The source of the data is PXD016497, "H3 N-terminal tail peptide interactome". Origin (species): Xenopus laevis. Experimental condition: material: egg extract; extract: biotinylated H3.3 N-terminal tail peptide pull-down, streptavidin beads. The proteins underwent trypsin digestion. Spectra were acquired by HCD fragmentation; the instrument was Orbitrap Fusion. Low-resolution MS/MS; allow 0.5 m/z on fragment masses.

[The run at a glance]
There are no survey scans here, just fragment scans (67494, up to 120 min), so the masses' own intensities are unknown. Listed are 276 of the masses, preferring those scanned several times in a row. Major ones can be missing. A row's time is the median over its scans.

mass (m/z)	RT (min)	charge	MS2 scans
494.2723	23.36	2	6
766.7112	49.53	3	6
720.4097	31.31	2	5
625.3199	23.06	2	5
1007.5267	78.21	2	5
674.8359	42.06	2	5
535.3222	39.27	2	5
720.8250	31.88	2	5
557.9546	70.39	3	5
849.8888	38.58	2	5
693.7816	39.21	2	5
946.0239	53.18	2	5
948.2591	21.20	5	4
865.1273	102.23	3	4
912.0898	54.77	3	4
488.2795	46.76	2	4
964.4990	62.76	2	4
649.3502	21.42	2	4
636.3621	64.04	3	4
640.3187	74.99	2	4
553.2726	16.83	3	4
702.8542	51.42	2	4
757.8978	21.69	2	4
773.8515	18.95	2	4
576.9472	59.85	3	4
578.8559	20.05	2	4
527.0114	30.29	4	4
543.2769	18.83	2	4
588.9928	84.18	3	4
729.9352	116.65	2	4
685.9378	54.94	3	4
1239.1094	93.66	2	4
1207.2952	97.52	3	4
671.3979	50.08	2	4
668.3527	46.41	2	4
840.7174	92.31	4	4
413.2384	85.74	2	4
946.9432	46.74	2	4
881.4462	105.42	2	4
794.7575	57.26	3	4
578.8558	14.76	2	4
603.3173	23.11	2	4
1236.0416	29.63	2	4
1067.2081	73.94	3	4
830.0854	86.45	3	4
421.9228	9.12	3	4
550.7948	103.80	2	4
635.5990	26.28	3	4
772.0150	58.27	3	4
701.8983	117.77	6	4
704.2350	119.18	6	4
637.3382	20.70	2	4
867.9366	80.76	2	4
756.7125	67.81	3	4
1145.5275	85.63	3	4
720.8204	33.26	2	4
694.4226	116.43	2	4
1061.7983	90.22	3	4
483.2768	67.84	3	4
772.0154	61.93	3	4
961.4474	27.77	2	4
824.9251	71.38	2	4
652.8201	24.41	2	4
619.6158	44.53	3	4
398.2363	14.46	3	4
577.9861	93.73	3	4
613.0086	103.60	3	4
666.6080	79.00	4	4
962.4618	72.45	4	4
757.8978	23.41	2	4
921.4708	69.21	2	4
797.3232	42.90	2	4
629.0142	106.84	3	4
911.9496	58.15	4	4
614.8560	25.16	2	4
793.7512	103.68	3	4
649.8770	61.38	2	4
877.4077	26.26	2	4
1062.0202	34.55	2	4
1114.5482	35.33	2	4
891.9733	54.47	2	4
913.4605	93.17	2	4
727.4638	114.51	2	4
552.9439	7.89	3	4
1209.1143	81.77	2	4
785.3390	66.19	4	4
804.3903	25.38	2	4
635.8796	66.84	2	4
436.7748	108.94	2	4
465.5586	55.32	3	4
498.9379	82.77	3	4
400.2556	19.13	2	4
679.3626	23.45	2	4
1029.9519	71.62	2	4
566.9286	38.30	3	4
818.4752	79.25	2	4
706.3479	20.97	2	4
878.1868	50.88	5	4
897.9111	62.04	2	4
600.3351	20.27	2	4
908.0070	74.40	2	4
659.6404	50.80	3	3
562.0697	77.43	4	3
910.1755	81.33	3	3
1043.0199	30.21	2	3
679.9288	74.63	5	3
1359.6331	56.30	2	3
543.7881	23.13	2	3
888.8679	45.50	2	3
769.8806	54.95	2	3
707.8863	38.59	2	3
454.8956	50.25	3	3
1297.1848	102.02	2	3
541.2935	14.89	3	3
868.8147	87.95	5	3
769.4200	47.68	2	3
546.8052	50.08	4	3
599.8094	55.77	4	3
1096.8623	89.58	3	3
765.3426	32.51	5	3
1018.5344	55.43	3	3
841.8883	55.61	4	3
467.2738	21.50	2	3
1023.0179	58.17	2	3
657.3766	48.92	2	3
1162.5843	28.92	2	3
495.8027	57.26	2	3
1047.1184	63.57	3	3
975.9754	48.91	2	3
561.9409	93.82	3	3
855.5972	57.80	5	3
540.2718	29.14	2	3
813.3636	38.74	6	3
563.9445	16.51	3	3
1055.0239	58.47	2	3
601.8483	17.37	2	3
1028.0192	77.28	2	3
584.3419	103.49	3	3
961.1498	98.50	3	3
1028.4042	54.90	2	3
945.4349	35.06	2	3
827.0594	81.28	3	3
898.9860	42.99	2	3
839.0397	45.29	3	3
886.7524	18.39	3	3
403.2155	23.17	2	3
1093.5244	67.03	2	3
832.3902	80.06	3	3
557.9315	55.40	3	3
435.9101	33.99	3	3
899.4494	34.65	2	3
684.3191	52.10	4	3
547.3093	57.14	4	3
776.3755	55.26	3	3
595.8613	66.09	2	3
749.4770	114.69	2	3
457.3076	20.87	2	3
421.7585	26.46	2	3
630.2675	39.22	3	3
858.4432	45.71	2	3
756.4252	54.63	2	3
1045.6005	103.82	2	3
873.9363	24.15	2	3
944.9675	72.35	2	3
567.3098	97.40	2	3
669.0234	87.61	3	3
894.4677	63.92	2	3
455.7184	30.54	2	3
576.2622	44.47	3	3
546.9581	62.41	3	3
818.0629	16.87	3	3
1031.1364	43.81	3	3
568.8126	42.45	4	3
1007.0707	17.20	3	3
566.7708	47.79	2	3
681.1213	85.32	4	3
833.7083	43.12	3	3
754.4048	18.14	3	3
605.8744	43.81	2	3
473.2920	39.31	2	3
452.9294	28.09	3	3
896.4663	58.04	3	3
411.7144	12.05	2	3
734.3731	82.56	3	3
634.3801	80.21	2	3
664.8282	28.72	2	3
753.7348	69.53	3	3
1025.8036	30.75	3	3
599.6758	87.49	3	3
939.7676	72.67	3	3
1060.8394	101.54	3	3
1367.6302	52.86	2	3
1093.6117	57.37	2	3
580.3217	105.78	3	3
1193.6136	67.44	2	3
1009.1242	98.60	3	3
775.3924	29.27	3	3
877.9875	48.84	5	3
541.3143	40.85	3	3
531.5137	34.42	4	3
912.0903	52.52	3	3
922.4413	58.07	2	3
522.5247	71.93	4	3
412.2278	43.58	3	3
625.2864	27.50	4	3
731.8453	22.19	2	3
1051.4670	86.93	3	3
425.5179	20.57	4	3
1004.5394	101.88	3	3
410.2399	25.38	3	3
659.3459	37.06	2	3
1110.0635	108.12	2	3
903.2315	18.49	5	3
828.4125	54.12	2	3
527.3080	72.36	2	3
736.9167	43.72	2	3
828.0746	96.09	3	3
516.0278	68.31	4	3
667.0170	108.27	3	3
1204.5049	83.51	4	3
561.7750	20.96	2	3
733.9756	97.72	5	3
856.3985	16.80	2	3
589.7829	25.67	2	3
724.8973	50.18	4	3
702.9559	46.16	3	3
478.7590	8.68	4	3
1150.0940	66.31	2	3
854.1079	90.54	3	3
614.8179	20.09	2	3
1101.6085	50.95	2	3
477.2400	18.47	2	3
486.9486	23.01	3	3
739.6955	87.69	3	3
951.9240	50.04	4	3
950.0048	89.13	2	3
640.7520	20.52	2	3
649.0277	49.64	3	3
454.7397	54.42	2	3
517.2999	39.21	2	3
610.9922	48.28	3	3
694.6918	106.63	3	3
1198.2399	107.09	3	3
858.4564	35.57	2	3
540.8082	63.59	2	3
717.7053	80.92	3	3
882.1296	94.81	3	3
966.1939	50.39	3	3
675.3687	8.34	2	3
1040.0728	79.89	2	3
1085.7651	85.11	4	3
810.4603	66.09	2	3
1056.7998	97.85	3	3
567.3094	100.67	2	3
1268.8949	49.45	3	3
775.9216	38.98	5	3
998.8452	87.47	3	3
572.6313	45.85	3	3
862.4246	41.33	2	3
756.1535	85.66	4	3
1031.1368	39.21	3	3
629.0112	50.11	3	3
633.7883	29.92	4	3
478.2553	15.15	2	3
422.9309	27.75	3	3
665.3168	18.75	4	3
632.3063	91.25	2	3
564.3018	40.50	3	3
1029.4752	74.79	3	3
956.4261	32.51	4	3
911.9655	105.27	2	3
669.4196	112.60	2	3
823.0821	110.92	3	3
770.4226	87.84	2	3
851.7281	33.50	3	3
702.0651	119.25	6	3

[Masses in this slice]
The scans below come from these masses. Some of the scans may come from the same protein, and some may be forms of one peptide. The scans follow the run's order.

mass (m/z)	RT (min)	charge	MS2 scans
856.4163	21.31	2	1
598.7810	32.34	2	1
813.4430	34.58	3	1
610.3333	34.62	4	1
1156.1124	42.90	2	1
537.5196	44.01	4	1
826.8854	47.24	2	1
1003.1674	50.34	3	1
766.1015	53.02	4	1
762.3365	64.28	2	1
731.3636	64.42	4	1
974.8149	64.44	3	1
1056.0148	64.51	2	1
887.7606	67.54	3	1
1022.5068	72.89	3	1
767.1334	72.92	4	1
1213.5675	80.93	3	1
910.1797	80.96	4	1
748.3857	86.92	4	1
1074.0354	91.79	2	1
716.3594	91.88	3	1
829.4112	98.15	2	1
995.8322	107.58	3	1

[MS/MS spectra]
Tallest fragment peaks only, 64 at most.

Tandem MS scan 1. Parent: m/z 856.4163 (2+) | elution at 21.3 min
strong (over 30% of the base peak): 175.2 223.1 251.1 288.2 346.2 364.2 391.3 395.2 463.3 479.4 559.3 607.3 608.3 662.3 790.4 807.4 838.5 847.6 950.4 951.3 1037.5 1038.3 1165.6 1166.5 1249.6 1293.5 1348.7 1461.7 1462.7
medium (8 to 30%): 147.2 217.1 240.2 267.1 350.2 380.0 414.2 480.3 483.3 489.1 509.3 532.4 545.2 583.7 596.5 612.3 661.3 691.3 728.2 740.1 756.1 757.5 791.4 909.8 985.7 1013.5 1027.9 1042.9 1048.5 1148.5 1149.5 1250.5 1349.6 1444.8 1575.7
Proposed sequence: HLLVSNSGGDGEEIER
Confidence: 0.99
Peak identities:
mz,ion
790.4,b8-H2O
1461.7,y14
251.1,b2
223.1,a2
1249.6,y12
1037.5,b11
847.6,precursor-H2O^2
175.2,y1
364.2,b3
1348.7,y13
463.3,b4
1038.3,b11+i
1462.7,y14+i
346.2,b3-H2O
1250.5,y12+i
1349.6,y13+i
1148.5,b12-H2O
532.4,b5-H2O
1048.5,y10

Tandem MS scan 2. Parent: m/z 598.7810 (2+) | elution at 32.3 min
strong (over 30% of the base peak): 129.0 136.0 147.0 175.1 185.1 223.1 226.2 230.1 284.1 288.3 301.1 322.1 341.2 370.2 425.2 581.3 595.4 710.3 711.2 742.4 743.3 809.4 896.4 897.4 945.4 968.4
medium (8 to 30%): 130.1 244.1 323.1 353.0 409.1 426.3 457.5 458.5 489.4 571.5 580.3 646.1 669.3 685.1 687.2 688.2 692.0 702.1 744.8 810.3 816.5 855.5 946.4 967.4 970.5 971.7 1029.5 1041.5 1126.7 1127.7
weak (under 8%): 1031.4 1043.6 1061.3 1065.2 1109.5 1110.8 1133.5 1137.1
Proposed sequence: DNASVDGISYR
Confidence: 0.99
Peak identities:
mz,ion
896.4,y8
710.3,y6
230.1,b2
595.4,y5
175.1,y1
809.4,y7
136.0,immonium Y
897.4,y8+i
711.2,y6+i
370.2,b4-H2O
425.2,y3
301.1,b3
284.1,b3-NH3
967.4,y9
810.3,y7+i

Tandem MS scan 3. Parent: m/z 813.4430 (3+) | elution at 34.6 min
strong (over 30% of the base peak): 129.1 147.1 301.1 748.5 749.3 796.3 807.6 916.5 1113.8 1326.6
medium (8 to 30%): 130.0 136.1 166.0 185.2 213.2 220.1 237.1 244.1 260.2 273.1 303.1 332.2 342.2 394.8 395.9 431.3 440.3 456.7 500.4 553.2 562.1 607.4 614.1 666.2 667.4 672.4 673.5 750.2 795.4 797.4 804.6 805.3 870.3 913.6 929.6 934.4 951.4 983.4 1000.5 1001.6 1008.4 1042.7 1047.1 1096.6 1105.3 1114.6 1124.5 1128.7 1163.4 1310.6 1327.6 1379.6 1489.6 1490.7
Proposed sequence: LVSLGRPDIGSSQQAQQELQRK
Confidence: 0.99
Peak identities:
mz,ion
129.1,y1-H2O
1113.8,y20^2
147.1,y1
807.6,precursor-H2O^3
185.2,a2
1128.7,y9
929.6,y7
1163.4,y21^2
213.2,b2
672.4,y11^2
1000.5,y8
431.3,y3
1008.4,b10
951.4,b9
1310.6,b13
303.1,y2

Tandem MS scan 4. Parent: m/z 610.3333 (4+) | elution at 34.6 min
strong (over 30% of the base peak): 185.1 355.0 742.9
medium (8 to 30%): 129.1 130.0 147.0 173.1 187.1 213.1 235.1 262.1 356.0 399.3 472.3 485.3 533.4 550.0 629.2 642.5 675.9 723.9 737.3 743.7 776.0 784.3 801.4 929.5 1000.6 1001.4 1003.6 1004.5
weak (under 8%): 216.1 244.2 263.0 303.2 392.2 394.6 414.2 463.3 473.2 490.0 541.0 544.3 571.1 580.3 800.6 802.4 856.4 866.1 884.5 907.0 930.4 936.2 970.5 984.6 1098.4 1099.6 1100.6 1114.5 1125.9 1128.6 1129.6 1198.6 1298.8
The same neutral mass as scan 3, at another charge and at about the same time. Recurring here: scan 3's b2, y1, y2, y7, y8 and y9.
Proposed sequence: LVSLGRPDIGSSQQAQQELQRK
Confidence: 0.99
Peak identities:
mz,ion
742.9,y20^3
185.1,a2
776.0,y21^3
129.1,y1-H2O
213.1,b2
147.0,y1
801.4,y6 or y14^2
929.5,y7
784.3,y6-NH3
1004.5,b19^2 or y18-H2O^2
1000.6,y8
303.2,y2
216.1,y3^2
544.3,y4
1128.6,y9
930.4,y7+i
414.2,y3-NH3
907.0,y16^2
1129.6,y9+i

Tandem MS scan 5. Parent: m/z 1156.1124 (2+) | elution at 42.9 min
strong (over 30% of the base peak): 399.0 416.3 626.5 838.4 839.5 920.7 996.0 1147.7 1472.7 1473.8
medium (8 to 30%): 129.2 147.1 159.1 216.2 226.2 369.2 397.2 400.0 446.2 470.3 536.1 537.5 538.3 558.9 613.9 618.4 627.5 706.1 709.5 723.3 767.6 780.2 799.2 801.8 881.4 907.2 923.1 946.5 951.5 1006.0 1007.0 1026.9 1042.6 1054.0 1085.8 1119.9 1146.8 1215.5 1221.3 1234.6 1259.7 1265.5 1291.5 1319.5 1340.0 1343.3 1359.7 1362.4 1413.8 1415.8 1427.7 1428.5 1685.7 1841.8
Proposed sequence: LVSLGRPDIGSSQQAQQELQR isolated at M+1
Confidence: 0.90
Peak identities:
mz,ion
838.4,b8
1472.7,y13
839.5,b8+i
1473.8,y13+i
920.7,y16^2
416.3,y3
626.5,b6
1146.8,precursor-H2O^2
470.3,b5
1006.0,y18^2
1215.5,y10
1359.7,y12
723.3,b7
951.5,b9
627.5,b6+i

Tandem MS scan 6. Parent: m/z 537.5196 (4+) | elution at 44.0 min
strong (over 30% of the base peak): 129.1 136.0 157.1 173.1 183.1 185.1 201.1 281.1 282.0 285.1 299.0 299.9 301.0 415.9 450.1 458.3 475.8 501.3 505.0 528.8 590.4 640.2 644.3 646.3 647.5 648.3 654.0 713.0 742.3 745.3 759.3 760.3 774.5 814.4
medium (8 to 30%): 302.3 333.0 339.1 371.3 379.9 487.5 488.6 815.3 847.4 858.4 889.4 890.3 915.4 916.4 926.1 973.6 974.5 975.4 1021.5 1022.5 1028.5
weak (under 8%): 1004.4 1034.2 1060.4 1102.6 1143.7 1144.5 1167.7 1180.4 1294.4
Proposed sequence: SEKGVIQVYDLGVDGHGMSR
Confidence: 0.99
Peak identities:
mz,ion
136.0,immonium Y
458.3,y9^2
157.1,y1-H2O
644.3,y6
759.3,y7
654.0,y12^2
501.3,b5
450.1,y4
173.1,b3^2
742.3,b7
915.4,y9
858.4,y8
916.4,y9+i
1028.5,y10
1021.5,y19-H2O^2
1004.4,b9
1143.7,y11
1102.6,b10-NH3

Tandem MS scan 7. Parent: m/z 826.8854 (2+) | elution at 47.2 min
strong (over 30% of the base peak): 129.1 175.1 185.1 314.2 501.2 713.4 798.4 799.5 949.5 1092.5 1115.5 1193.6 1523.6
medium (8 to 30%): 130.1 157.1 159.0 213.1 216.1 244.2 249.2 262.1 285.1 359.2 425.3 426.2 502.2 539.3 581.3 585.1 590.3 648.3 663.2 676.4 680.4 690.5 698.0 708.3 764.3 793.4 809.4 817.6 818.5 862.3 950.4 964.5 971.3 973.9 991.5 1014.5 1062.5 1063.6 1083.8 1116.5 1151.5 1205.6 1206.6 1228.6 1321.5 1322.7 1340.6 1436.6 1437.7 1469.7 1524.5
Proposed sequence: KSDGSDISFVDYYR isolated at M+1
Confidence: 0.99
Peak identities:
mz,ion
175.1,y1
949.5,y7
1523.6,y13
314.2,b3-NH3
501.2,y3
157.1,y1-H2O
1062.5,y8
950.4,y7+i
862.3,y6
817.6,precursor-H2O^2
1063.6,y8+i
1151.5,b11
1524.5,y13+i
216.1,b2
1436.6,y12
1321.5,y11
1322.7,y11+i
1437.7,y12+i
590.3,b6

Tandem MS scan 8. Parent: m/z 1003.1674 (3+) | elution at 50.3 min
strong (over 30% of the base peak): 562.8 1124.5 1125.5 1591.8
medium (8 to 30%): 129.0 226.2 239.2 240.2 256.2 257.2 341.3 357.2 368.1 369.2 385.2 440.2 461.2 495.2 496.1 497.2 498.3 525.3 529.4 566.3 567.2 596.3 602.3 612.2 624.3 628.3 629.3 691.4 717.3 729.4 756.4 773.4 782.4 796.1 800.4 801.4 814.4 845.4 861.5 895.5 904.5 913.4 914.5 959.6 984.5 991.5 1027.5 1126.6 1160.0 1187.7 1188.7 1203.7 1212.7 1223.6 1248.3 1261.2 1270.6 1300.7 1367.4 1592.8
Proposed sequence: QQQQAGASMETQKPSAIVPPMTSTYTVK
Confidence: 0.90
Peak identities:
mz,ion
1124.5,y10
1125.5,y10+i
562.8,y10^2
1591.8,y15
240.2,b2-NH3
913.4,b9-NH3 or y8-NH3
368.1,b3-NH3
257.2,b2
129.0,y1-H2O or b2^2
239.2,b2-H2O
1223.6,y11
1592.8,y15+i
1027.5,y9
567.2,b5-NH3
1212.7,y23^2
496.1,b4-NH3
1270.6,b12-H2O
782.4,b8-NH3 or y7-NH3
1203.7,y23-H2O^2
624.3,b6-NH3
1248.3,y24^2
385.2,b3
991.5,b19^2
357.2,a3
566.3,b5-H2O
1367.4,y26-H2O^2
495.2,b4-H2O

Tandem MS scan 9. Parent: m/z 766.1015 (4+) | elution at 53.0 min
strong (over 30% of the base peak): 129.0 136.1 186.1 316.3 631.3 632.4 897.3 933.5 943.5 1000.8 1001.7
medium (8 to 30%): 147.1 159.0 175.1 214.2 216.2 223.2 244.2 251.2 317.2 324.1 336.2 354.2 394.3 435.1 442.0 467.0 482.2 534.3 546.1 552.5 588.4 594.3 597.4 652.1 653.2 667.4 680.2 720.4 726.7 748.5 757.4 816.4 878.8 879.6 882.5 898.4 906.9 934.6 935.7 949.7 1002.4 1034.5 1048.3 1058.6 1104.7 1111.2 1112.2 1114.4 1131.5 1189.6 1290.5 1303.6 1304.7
Proposed sequence: SAWHDATAGYDETDTHLEIMGKPVMER isolated at M+1
Confidence: 0.99
Peak identities:
mz,ion
631.3,y5
136.1,immonium Y
1000.8,b18^2 or y17^2
632.4,y5+i
897.3,b9
316.3,y5^2
943.5,y16^2
898.4,b9+i
816.4,y7
1111.2,y19^2
720.4,y12^2
878.8,y15^2
175.1,y1
588.4,b11^2
534.3,y4
435.1,y3
482.2,b4
1189.6,y10
1290.5,y23^2

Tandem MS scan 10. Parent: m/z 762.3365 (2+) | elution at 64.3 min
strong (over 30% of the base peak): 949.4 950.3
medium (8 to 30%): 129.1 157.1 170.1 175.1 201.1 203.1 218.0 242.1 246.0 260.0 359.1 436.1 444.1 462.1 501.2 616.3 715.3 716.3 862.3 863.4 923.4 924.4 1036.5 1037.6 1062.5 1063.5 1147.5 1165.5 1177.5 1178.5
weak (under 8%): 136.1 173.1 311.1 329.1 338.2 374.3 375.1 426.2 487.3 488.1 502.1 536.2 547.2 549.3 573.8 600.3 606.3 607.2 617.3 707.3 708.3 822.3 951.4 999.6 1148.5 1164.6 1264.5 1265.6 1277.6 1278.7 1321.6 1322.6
Proposed sequence: SDGSDISFVDYYR
Confidence: 0.99
Peak identities:
mz,ion
949.4,y7
950.3,y7+i
862.3,y6
501.2,y3
462.1,b5
715.3,y5
1062.5,y8
203.1,b2
1177.5,y9
260.0,b3
616.3,y4
1063.5,y8+i
175.1,y1
242.1,b3-H2O
444.1,b5-H2O
1178.5,y9+i
863.4,y6+i
716.3,y5+i
157.1,y1-H2O
329.1,b4-H2O
547.2,a6
1264.5,y10
338.2,y2
136.1,immonium Y
617.3,y4+i
502.1,y3+i
1322.6,y11+i
1321.6,y11
1265.6,y10+i

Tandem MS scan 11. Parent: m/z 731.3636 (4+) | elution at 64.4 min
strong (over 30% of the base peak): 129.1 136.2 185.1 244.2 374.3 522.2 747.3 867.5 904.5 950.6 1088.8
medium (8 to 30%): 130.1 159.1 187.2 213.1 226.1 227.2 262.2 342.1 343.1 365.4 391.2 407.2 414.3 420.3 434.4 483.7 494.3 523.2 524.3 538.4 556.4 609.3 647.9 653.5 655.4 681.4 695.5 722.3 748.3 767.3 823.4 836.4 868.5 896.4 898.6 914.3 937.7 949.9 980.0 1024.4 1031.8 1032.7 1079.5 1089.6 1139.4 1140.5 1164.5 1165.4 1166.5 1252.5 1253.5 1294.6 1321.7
Proposed sequence: LVSRPQWVLYQYHIDYNPQMESR
Confidence: 0.99
Peak identities:
mz,ion
904.5,y21^3
185.1,a2
374.3,y6^2
522.2,y4
747.3,y6
1088.8,b17^2
136.2,immonium Y
867.5,b7
681.4,b6
262.2,y2
1139.4,y9
213.1,b2
748.3,y6+i
949.9,b15^2
767.3,b12^2
695.5,y11^2
1079.5,b9 or b17-H2O^2
159.1,immonium W
836.4,b13^2
434.4,b7^2
1031.8,b16^2
523.2,y4+i
1252.5,y10
1024.4,y8
391.2,y3
1253.5,y10+i
483.7,b8^2
1140.5,y9+i

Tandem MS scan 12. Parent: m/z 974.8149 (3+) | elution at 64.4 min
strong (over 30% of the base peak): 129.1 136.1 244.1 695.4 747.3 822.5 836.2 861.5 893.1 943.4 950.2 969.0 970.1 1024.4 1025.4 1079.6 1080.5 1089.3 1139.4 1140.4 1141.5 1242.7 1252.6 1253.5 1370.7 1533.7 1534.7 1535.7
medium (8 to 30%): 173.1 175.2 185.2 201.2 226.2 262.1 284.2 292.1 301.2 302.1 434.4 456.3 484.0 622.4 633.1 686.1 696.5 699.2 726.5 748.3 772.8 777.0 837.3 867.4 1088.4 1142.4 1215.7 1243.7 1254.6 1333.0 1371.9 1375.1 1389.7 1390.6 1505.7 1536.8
The same neutral mass as scan 11, in a different charge state and at about the same time. Recurring here: that scan's b15^2, b17^2, y2, y6, y8, y9, y10 and y11^2.
Proposed sequence: LVSRPQWVLYQYHIDYNPQMESR
Confidence: 0.99
Peak identities:
mz,ion
1139.4,y9
1252.6,y10
1140.4,y9+i
836.2,b13^2
136.1,immonium Y
1079.6,b9
950.2,b15^2
695.4,y11^2
747.3,y6
969.0,precursor-H2O^3
861.5,y7
1024.4,y8
1080.5,b9+i
1370.7,b11
1242.7,b10
1025.4,y8+i
1533.7,b12
1253.5,y10+i
1534.7,b12+i
1389.7,y11
1371.9,b11+i
1390.6,y11+i
484.0,b8^2
262.1,y2
1088.4,b17^2
1243.7,b10+i
777.0,y12^2
867.4,b7
748.3,y6+i
686.1,b11^2 or y16^3
434.4,b7^2
175.2,y1
185.2,a2
456.3,b4
1375.1,b22^2

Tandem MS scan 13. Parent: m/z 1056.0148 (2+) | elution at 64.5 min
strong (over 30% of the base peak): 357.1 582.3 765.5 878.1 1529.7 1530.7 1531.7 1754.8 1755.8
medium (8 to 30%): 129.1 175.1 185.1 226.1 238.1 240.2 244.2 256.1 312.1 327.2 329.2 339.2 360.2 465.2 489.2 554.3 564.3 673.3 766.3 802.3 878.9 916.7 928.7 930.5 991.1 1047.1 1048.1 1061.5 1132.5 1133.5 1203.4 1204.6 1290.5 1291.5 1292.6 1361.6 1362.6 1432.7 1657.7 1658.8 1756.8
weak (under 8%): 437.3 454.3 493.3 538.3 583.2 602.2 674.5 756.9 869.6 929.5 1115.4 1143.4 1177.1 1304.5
Proposed sequence: PSATPGAPAASAAMQEALEGAGR
Confidence: 0.99
Peak identities:
mz,ion
1529.7,y16
1530.7,y16+i
878.1,y19^2
357.1,b4
1755.8,y19+i
1754.8,y19
765.5,y16^2
582.3,b7
339.2,b4-H2O
564.3,b7-H2O
256.1,b3
360.2,y4
238.1,b3-H2O
928.7,y20^2
1290.5,y13
1132.5,y11
1203.4,y12
1047.1,precursor-H2O^2
185.1,b2
1061.5,y10
1361.6,y14
1432.7,y15
930.5,y9
175.1,y1
673.3,y7
1133.5,y11+i
489.2,y5
1657.7,y18
1658.8,y18+i
329.2,a4
554.3,a7
802.3,y8
1204.6,y12+i
1115.4,y11-NH3
437.3,b5-NH3
493.3,b6-H2O
454.3,b5
583.2,b7+i

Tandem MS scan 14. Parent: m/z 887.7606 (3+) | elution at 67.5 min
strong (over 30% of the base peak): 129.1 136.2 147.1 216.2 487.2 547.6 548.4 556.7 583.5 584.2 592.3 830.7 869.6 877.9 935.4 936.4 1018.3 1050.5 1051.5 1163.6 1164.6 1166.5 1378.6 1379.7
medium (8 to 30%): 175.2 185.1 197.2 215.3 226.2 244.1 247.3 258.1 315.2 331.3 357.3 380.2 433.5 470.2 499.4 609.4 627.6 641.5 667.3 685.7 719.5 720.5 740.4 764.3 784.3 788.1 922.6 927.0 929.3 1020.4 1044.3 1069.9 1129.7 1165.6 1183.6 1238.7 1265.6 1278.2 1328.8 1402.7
Proposed sequence: QYSHHSTVGDAVSQLDSQLMDITK isolated at M+1
Confidence: 0.99
Peak identities:
mz,ion
592.3,b11^2
556.7,b10^2
129.1,y1-H2O
1163.6,y10
1378.6,y12
935.4,y8
147.1,y1
136.2,immonium Y
1379.7,y12+i
1164.6,y10+i
1050.5,y9
1166.5,b11-NH3
685.7,b13^2 or b19^3
720.5,y6
1183.6,b11
1265.6,b12-NH3
740.4,b14-H2O^2 or b6
499.4,b9^2

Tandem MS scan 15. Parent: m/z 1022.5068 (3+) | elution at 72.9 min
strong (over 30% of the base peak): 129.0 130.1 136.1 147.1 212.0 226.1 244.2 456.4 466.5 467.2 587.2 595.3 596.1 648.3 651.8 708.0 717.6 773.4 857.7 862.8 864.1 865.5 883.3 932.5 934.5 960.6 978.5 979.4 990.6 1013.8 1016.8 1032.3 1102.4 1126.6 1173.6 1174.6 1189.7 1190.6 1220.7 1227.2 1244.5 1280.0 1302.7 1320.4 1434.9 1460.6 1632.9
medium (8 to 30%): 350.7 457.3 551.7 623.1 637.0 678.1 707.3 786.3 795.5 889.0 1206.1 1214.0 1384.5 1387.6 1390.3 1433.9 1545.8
Proposed sequence: KPGPPVLSSDPNMLSNEEAGIHFEQMLK
Confidence: 0.99
Peak identities:
mz,ion
932.5,y7
978.5,b10
129.0,y1-H2O
595.3,b12^2
1016.8,precursor-H2O^3
1102.4,y9 or y19^2
1302.7,y11
979.4,b10+i
1632.9,y14
147.1,y1
717.6,b14^2
1460.6,b27^2
226.1,b2
1173.6,y10
864.1,y23^3
648.3,y5
773.4,y13^2
1433.9,b14
1545.8,y13
551.7,y9^2
795.5,y6

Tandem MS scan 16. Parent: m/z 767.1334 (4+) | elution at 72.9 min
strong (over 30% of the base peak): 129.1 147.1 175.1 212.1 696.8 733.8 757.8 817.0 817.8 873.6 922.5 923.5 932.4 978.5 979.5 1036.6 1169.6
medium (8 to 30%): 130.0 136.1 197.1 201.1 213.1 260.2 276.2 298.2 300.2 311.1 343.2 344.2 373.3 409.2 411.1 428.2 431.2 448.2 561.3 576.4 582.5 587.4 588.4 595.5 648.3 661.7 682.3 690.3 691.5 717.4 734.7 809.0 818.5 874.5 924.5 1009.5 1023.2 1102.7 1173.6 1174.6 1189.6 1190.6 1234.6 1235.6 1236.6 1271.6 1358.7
The same neutral mass as scan 15, in a different charge state and at about the same time. The peaks in common include that scan's b10, b12^2, b14^2, y1, y5, y7 and y10.
Proposed sequence: KPGPPVLSSDPNMLSNEEAGIHFEQMLK
Confidence: 0.99
Peak identities:
mz,ion
817.0,y14^2
978.5,b10
873.6,y15^2
129.1,y1-H2O
147.1,y1
932.4,y7
757.8,b22^3
696.8,y18^3
576.4,b6
717.4,b14^2
1102.7,y9
595.5,b12^2
809.0,b16-H2O^2
648.3,y5
1189.6,b12
260.2,y2
1173.6,y10
587.4,y10^2
1190.6,b12+i

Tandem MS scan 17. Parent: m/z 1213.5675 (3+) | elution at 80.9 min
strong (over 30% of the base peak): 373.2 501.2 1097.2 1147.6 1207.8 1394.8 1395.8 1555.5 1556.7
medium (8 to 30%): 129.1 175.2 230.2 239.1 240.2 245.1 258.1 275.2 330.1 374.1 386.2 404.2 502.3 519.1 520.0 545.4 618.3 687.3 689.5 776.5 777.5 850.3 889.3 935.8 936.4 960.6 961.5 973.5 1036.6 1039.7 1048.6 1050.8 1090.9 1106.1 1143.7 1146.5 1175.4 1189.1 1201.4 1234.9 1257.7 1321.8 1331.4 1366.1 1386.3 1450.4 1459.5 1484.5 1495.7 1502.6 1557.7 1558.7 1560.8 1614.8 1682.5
Proposed sequence: DSFPFQKPMMETQVTTQVDGHSWALSAVDEQK isolated at M+1
Confidence: 0.50
Other possibilities: DSFPFQKPMMETQVTTQ(+0.98)VDGHSWALSAVDEQK, 0.20; DSFPFQKPMMETQ(+0.98)VTTQVDGHSWALSAVDEQK, 0.05
Peak identities (first sequence):
mz,ion
1097.2,y29^3 or b19-H2O^2
1394.8,y25^2
501.2,y4-H2O
889.3,y8
960.6,y9
1090.9,y20-H2O^2 or y29-H2O^3
618.3,y5
519.1,y4
1146.5,y10
1106.1,b19^2
129.1,y1-H2O
1682.5,b30^2
275.2,y2
961.5,y9+i
850.3,b7
1366.1,b24-H2O^2
386.2,y3-H2O
258.1,y2-NH3
1048.6,b18^2
776.5,y7
502.3,y4-H2O+i
936.4,y17^2
404.2,y3

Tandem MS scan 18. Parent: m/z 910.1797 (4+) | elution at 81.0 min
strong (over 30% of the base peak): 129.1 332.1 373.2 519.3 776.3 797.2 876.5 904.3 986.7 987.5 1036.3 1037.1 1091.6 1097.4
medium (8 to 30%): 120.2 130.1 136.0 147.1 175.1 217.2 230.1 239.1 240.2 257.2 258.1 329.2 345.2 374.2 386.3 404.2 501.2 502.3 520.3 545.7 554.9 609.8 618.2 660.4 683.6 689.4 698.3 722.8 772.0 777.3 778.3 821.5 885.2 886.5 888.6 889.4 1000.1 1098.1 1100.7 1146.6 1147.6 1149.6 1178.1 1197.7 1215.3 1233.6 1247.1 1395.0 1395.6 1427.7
Proposed sequence: DSFPFQKPMMETQVTTQVDGHSWALSAVDEQK
Confidence: 0.99
Peak identities:
mz,ion
986.7,y18^2
1036.3,y19^2
129.1,y1-H2O
776.3,y7
876.5,y16-H2O^2
332.1,b3-H2O
519.3,y4
120.2,immonium F
501.2,y4-H2O
258.1,y2-NH3
1395.0,y25^2
404.2,y3
885.2,y16^2
689.4,y6
1146.6,y10
175.1,a2
618.2,y5
386.3,y3-H2O
147.1,y1
821.5,y15^2
772.0,y14^2
1233.6,y11
1215.3,y22^2
1427.7,y13
777.3,y7+i
257.2,y2-H2O
345.2,y6^2

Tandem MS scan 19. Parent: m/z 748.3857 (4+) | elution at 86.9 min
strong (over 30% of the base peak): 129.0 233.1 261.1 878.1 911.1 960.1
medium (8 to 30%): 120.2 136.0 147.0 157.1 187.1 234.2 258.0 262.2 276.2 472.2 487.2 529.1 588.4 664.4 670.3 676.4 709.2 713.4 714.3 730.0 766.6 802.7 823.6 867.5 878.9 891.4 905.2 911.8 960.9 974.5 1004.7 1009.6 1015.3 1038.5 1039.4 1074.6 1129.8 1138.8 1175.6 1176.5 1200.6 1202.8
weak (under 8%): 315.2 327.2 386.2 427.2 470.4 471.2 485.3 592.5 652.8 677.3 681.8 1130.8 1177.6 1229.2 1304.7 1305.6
Proposed sequence: LFVGGLKEEVGESDLLEHFSQFGPVEK
Confidence: 0.99
Peak identities:
mz,ion
911.1,y25^3
233.1,a2
960.1,y17^2
261.1,b2
878.1,y24^3
129.0,y1-H2O
588.4,y10^2
529.1,y5
1038.5,y9
1009.6,y18^2
891.4,y8
1138.8,y20^2
258.0,y2-H2O
147.0,y1
823.6,y14^2
276.2,y2
1175.6,y10
472.2,y4
709.2,y12^2
676.4,y6
730.0,b20^3
1202.8,y21^2
1176.5,y10+i
664.4,b13-H2O^2
487.2,b9^2
652.8,y11^2
1304.7,y11

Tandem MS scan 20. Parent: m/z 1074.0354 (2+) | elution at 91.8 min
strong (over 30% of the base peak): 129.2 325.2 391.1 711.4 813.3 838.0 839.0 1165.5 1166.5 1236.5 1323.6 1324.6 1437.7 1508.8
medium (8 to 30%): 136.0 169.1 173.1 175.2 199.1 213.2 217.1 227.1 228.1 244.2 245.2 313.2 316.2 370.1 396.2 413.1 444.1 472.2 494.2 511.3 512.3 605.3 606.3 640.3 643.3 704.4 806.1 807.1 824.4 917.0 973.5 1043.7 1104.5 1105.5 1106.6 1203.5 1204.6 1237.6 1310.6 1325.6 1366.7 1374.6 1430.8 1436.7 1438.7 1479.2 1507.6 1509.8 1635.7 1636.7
Proposed sequence: AEDPVQAISAGFQEVTISER
Confidence: 0.99
Peak identities:
mz,ion
1324.6,y12+i
1323.6,y12
1236.5,y11
1165.5,y10
391.1,y3
711.4,b7
1436.7,y13
1237.6,y11+i
1507.6,y14
173.1,a2
640.3,b6
175.2,y1
824.4,b8
605.3,y5
1636.7,y15+i
1635.7,y15
917.0,y17^2
494.2,b5-H2O
704.4,y6
413.1,b4

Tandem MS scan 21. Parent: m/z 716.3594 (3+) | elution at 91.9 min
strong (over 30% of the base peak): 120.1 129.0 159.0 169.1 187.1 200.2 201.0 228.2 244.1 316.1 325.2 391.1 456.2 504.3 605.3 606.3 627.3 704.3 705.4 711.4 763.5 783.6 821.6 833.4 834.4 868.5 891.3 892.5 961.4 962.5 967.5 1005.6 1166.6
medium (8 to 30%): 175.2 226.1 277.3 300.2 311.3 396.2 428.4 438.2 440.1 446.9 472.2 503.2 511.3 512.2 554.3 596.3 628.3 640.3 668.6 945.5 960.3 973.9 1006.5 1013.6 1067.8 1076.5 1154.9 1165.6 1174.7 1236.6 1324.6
Same neutral mass as scan 20, in a different charge state and at about the same time. The peaks in common include scan 20's b6, b7, y1, y3, y5, y6, y10 and y11.
Proposed sequence: AEDPVQAISAGFQEVTISER
Confidence: 0.99
Peak identities:
mz,ion
605.3,y5
704.3,y6
833.4,y7
391.1,y3
961.4,y8
711.4,b7
201.0,b2
606.3,y5+i
504.3,y4
120.1,immonium F
962.5,y8+i
316.1,b3
175.2,y1
640.3,b6
512.2,b5
973.9,y18^2
511.3,b11-H2O^2
1165.6,y10
1236.6,y11

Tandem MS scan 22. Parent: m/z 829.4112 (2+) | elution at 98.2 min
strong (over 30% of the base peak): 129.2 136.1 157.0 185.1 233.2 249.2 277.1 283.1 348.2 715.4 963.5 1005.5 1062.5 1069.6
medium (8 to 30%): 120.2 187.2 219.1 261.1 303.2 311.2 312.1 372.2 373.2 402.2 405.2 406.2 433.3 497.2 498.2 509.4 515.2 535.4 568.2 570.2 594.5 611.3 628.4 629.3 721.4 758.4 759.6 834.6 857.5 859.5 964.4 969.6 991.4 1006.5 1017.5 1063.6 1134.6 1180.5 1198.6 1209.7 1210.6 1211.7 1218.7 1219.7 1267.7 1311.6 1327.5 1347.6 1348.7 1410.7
Proposed sequence: FYEGVVELCLSAAEK
Confidence: 0.95
Peak identities:
mz,ion
136.1,immonium Y
283.1,a2
1062.5,y10
129.2,y1-H2O
963.5,y9
311.2,b2
1063.6,y10+i
1311.6,b12
568.2,a5
1218.7,y12
721.4,y7
834.6,y8
1219.7,y12+i
497.2,b4
1347.6,y13
964.4,y9+i

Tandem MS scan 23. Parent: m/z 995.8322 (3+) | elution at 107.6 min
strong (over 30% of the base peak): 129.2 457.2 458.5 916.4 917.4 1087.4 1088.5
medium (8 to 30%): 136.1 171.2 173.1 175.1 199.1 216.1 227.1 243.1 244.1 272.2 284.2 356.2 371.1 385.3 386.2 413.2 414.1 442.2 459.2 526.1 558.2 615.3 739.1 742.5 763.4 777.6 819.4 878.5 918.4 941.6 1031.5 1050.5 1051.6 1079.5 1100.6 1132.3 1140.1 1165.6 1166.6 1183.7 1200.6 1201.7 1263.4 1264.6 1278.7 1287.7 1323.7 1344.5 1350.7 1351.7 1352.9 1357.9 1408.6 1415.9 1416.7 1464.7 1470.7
Proposed sequence: GLLEFLDRYSQFTAGSLGNPGFGTPANR
Confidence: 0.99
Peak identities:
mz,ion
916.4,y9
1087.4,y11
457.2,y4
1088.5,y11+i
917.4,y9+i
615.3,y6
136.1,immonium Y
413.2,b4
819.4,y8
1351.7,y25^2
1464.7,y27^2
1287.7,y13
175.1,y1
284.2,b3
171.2,b2
1200.6,y12
1166.6,a10
1344.5,y14
1201.7,y12+i
1408.6,y26^2
558.2,y5

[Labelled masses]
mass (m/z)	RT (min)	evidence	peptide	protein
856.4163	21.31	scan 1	HLLVSNSGGDGEEIER	nup155.L
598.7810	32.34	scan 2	DNASVDGISYR	nup155.L
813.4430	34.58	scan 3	LVSLGRPDIGSSQQAQQELQRK	nup155.L
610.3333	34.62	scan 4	LVSLGRPDIGSSQQAQQELQRK	nup155.L
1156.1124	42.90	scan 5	LVSLGRPDIGSSQQAQQELQR isolated at M+1	nup155.L
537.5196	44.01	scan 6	SEKGVIQVYDLGVDGHGMSR	nup155.L
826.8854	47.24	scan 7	KSDGSDISFVDYYR isolated at M+1	Piwi-like protein 1 (A0A974DSV2)
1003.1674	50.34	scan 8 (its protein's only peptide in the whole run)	QQQQAGASMETQKPSAIVPPMTSTYTVK	cacybp.S (rests on one peptide)
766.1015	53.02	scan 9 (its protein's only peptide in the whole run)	SAWHDATAGYDETDTHLEIMGKPVMER isolated at M+1	gamt-a (rests on one peptide)
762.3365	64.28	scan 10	SDGSDISFVDYYR	Piwi-like protein 1 (A0A974DSV2)
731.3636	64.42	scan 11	LVSRPQWVLYQYHIDYNPQMESR	Piwi-like protein 1 (A0A974DSV2)
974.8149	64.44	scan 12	LVSRPQWVLYQYHIDYNPQMESR	Piwi-like protein 1 (A0A974DSV2)
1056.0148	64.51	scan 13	PSATPGAPAASAAMQEALEGAGR	nup155.L
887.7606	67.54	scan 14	QYSHHSTVGDAVSQLDSQLMDITK isolated at M+1	nup155.L
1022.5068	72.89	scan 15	KPGPPVLSSDPNMLSNEEAGIHFEQMLK	nup155.L
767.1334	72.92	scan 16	KPGPPVLSSDPNMLSNEEAGIHFEQMLK	nup155.L
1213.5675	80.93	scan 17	DSFPFQKPMMETQVTTQVDGHSWALSAVDEQK isolated at M+1 (only a guess)	nup155.L, if the peptide is right
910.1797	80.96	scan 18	DSFPFQKPMMETQVTTQVDGHSWALSAVDEQK	nup155.L
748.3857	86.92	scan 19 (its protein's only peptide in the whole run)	LFVGGLKEEVGESDLLEHFSQFGPVEK	hnrnpa0.L (rests on one peptide)
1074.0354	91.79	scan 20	AEDPVQAISAGFQEVTISER	Piwi-like protein 1 (A0A974DSV2)
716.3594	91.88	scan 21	AEDPVQAISAGFQEVTISER	Piwi-like protein 1 (A0A974DSV2)
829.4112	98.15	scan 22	FYEGVVELCLSAAEK	nup155.L
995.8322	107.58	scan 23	GLLEFLDRYSQFTAGSLGNPGFGTPANR	nup155.L

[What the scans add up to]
- Scans 1, 2, 3, 4, 5, 6, 13, 14, 15, 16, 18, 22 and 23: 11 peptides of Nuclear pore complex protein Nup155 (nup155.L, Q7ZWL0). These scans cover residues 2-24, 289-308, 431-462, 516-531, 710-737, 741-762, 845-855, 922-936, 995-1022 and 1161-1184 of its 1388 residues. Scan 17 may belong here too.
- Scans 7, 10, 11, 12, 20 and 21: 4 peptides of Piwi-like protein 1 (XELAEV_18014073mg, A0A974DSV2). These scans cover residues 74-93, 135-157 and 347-360 of its 872 residues.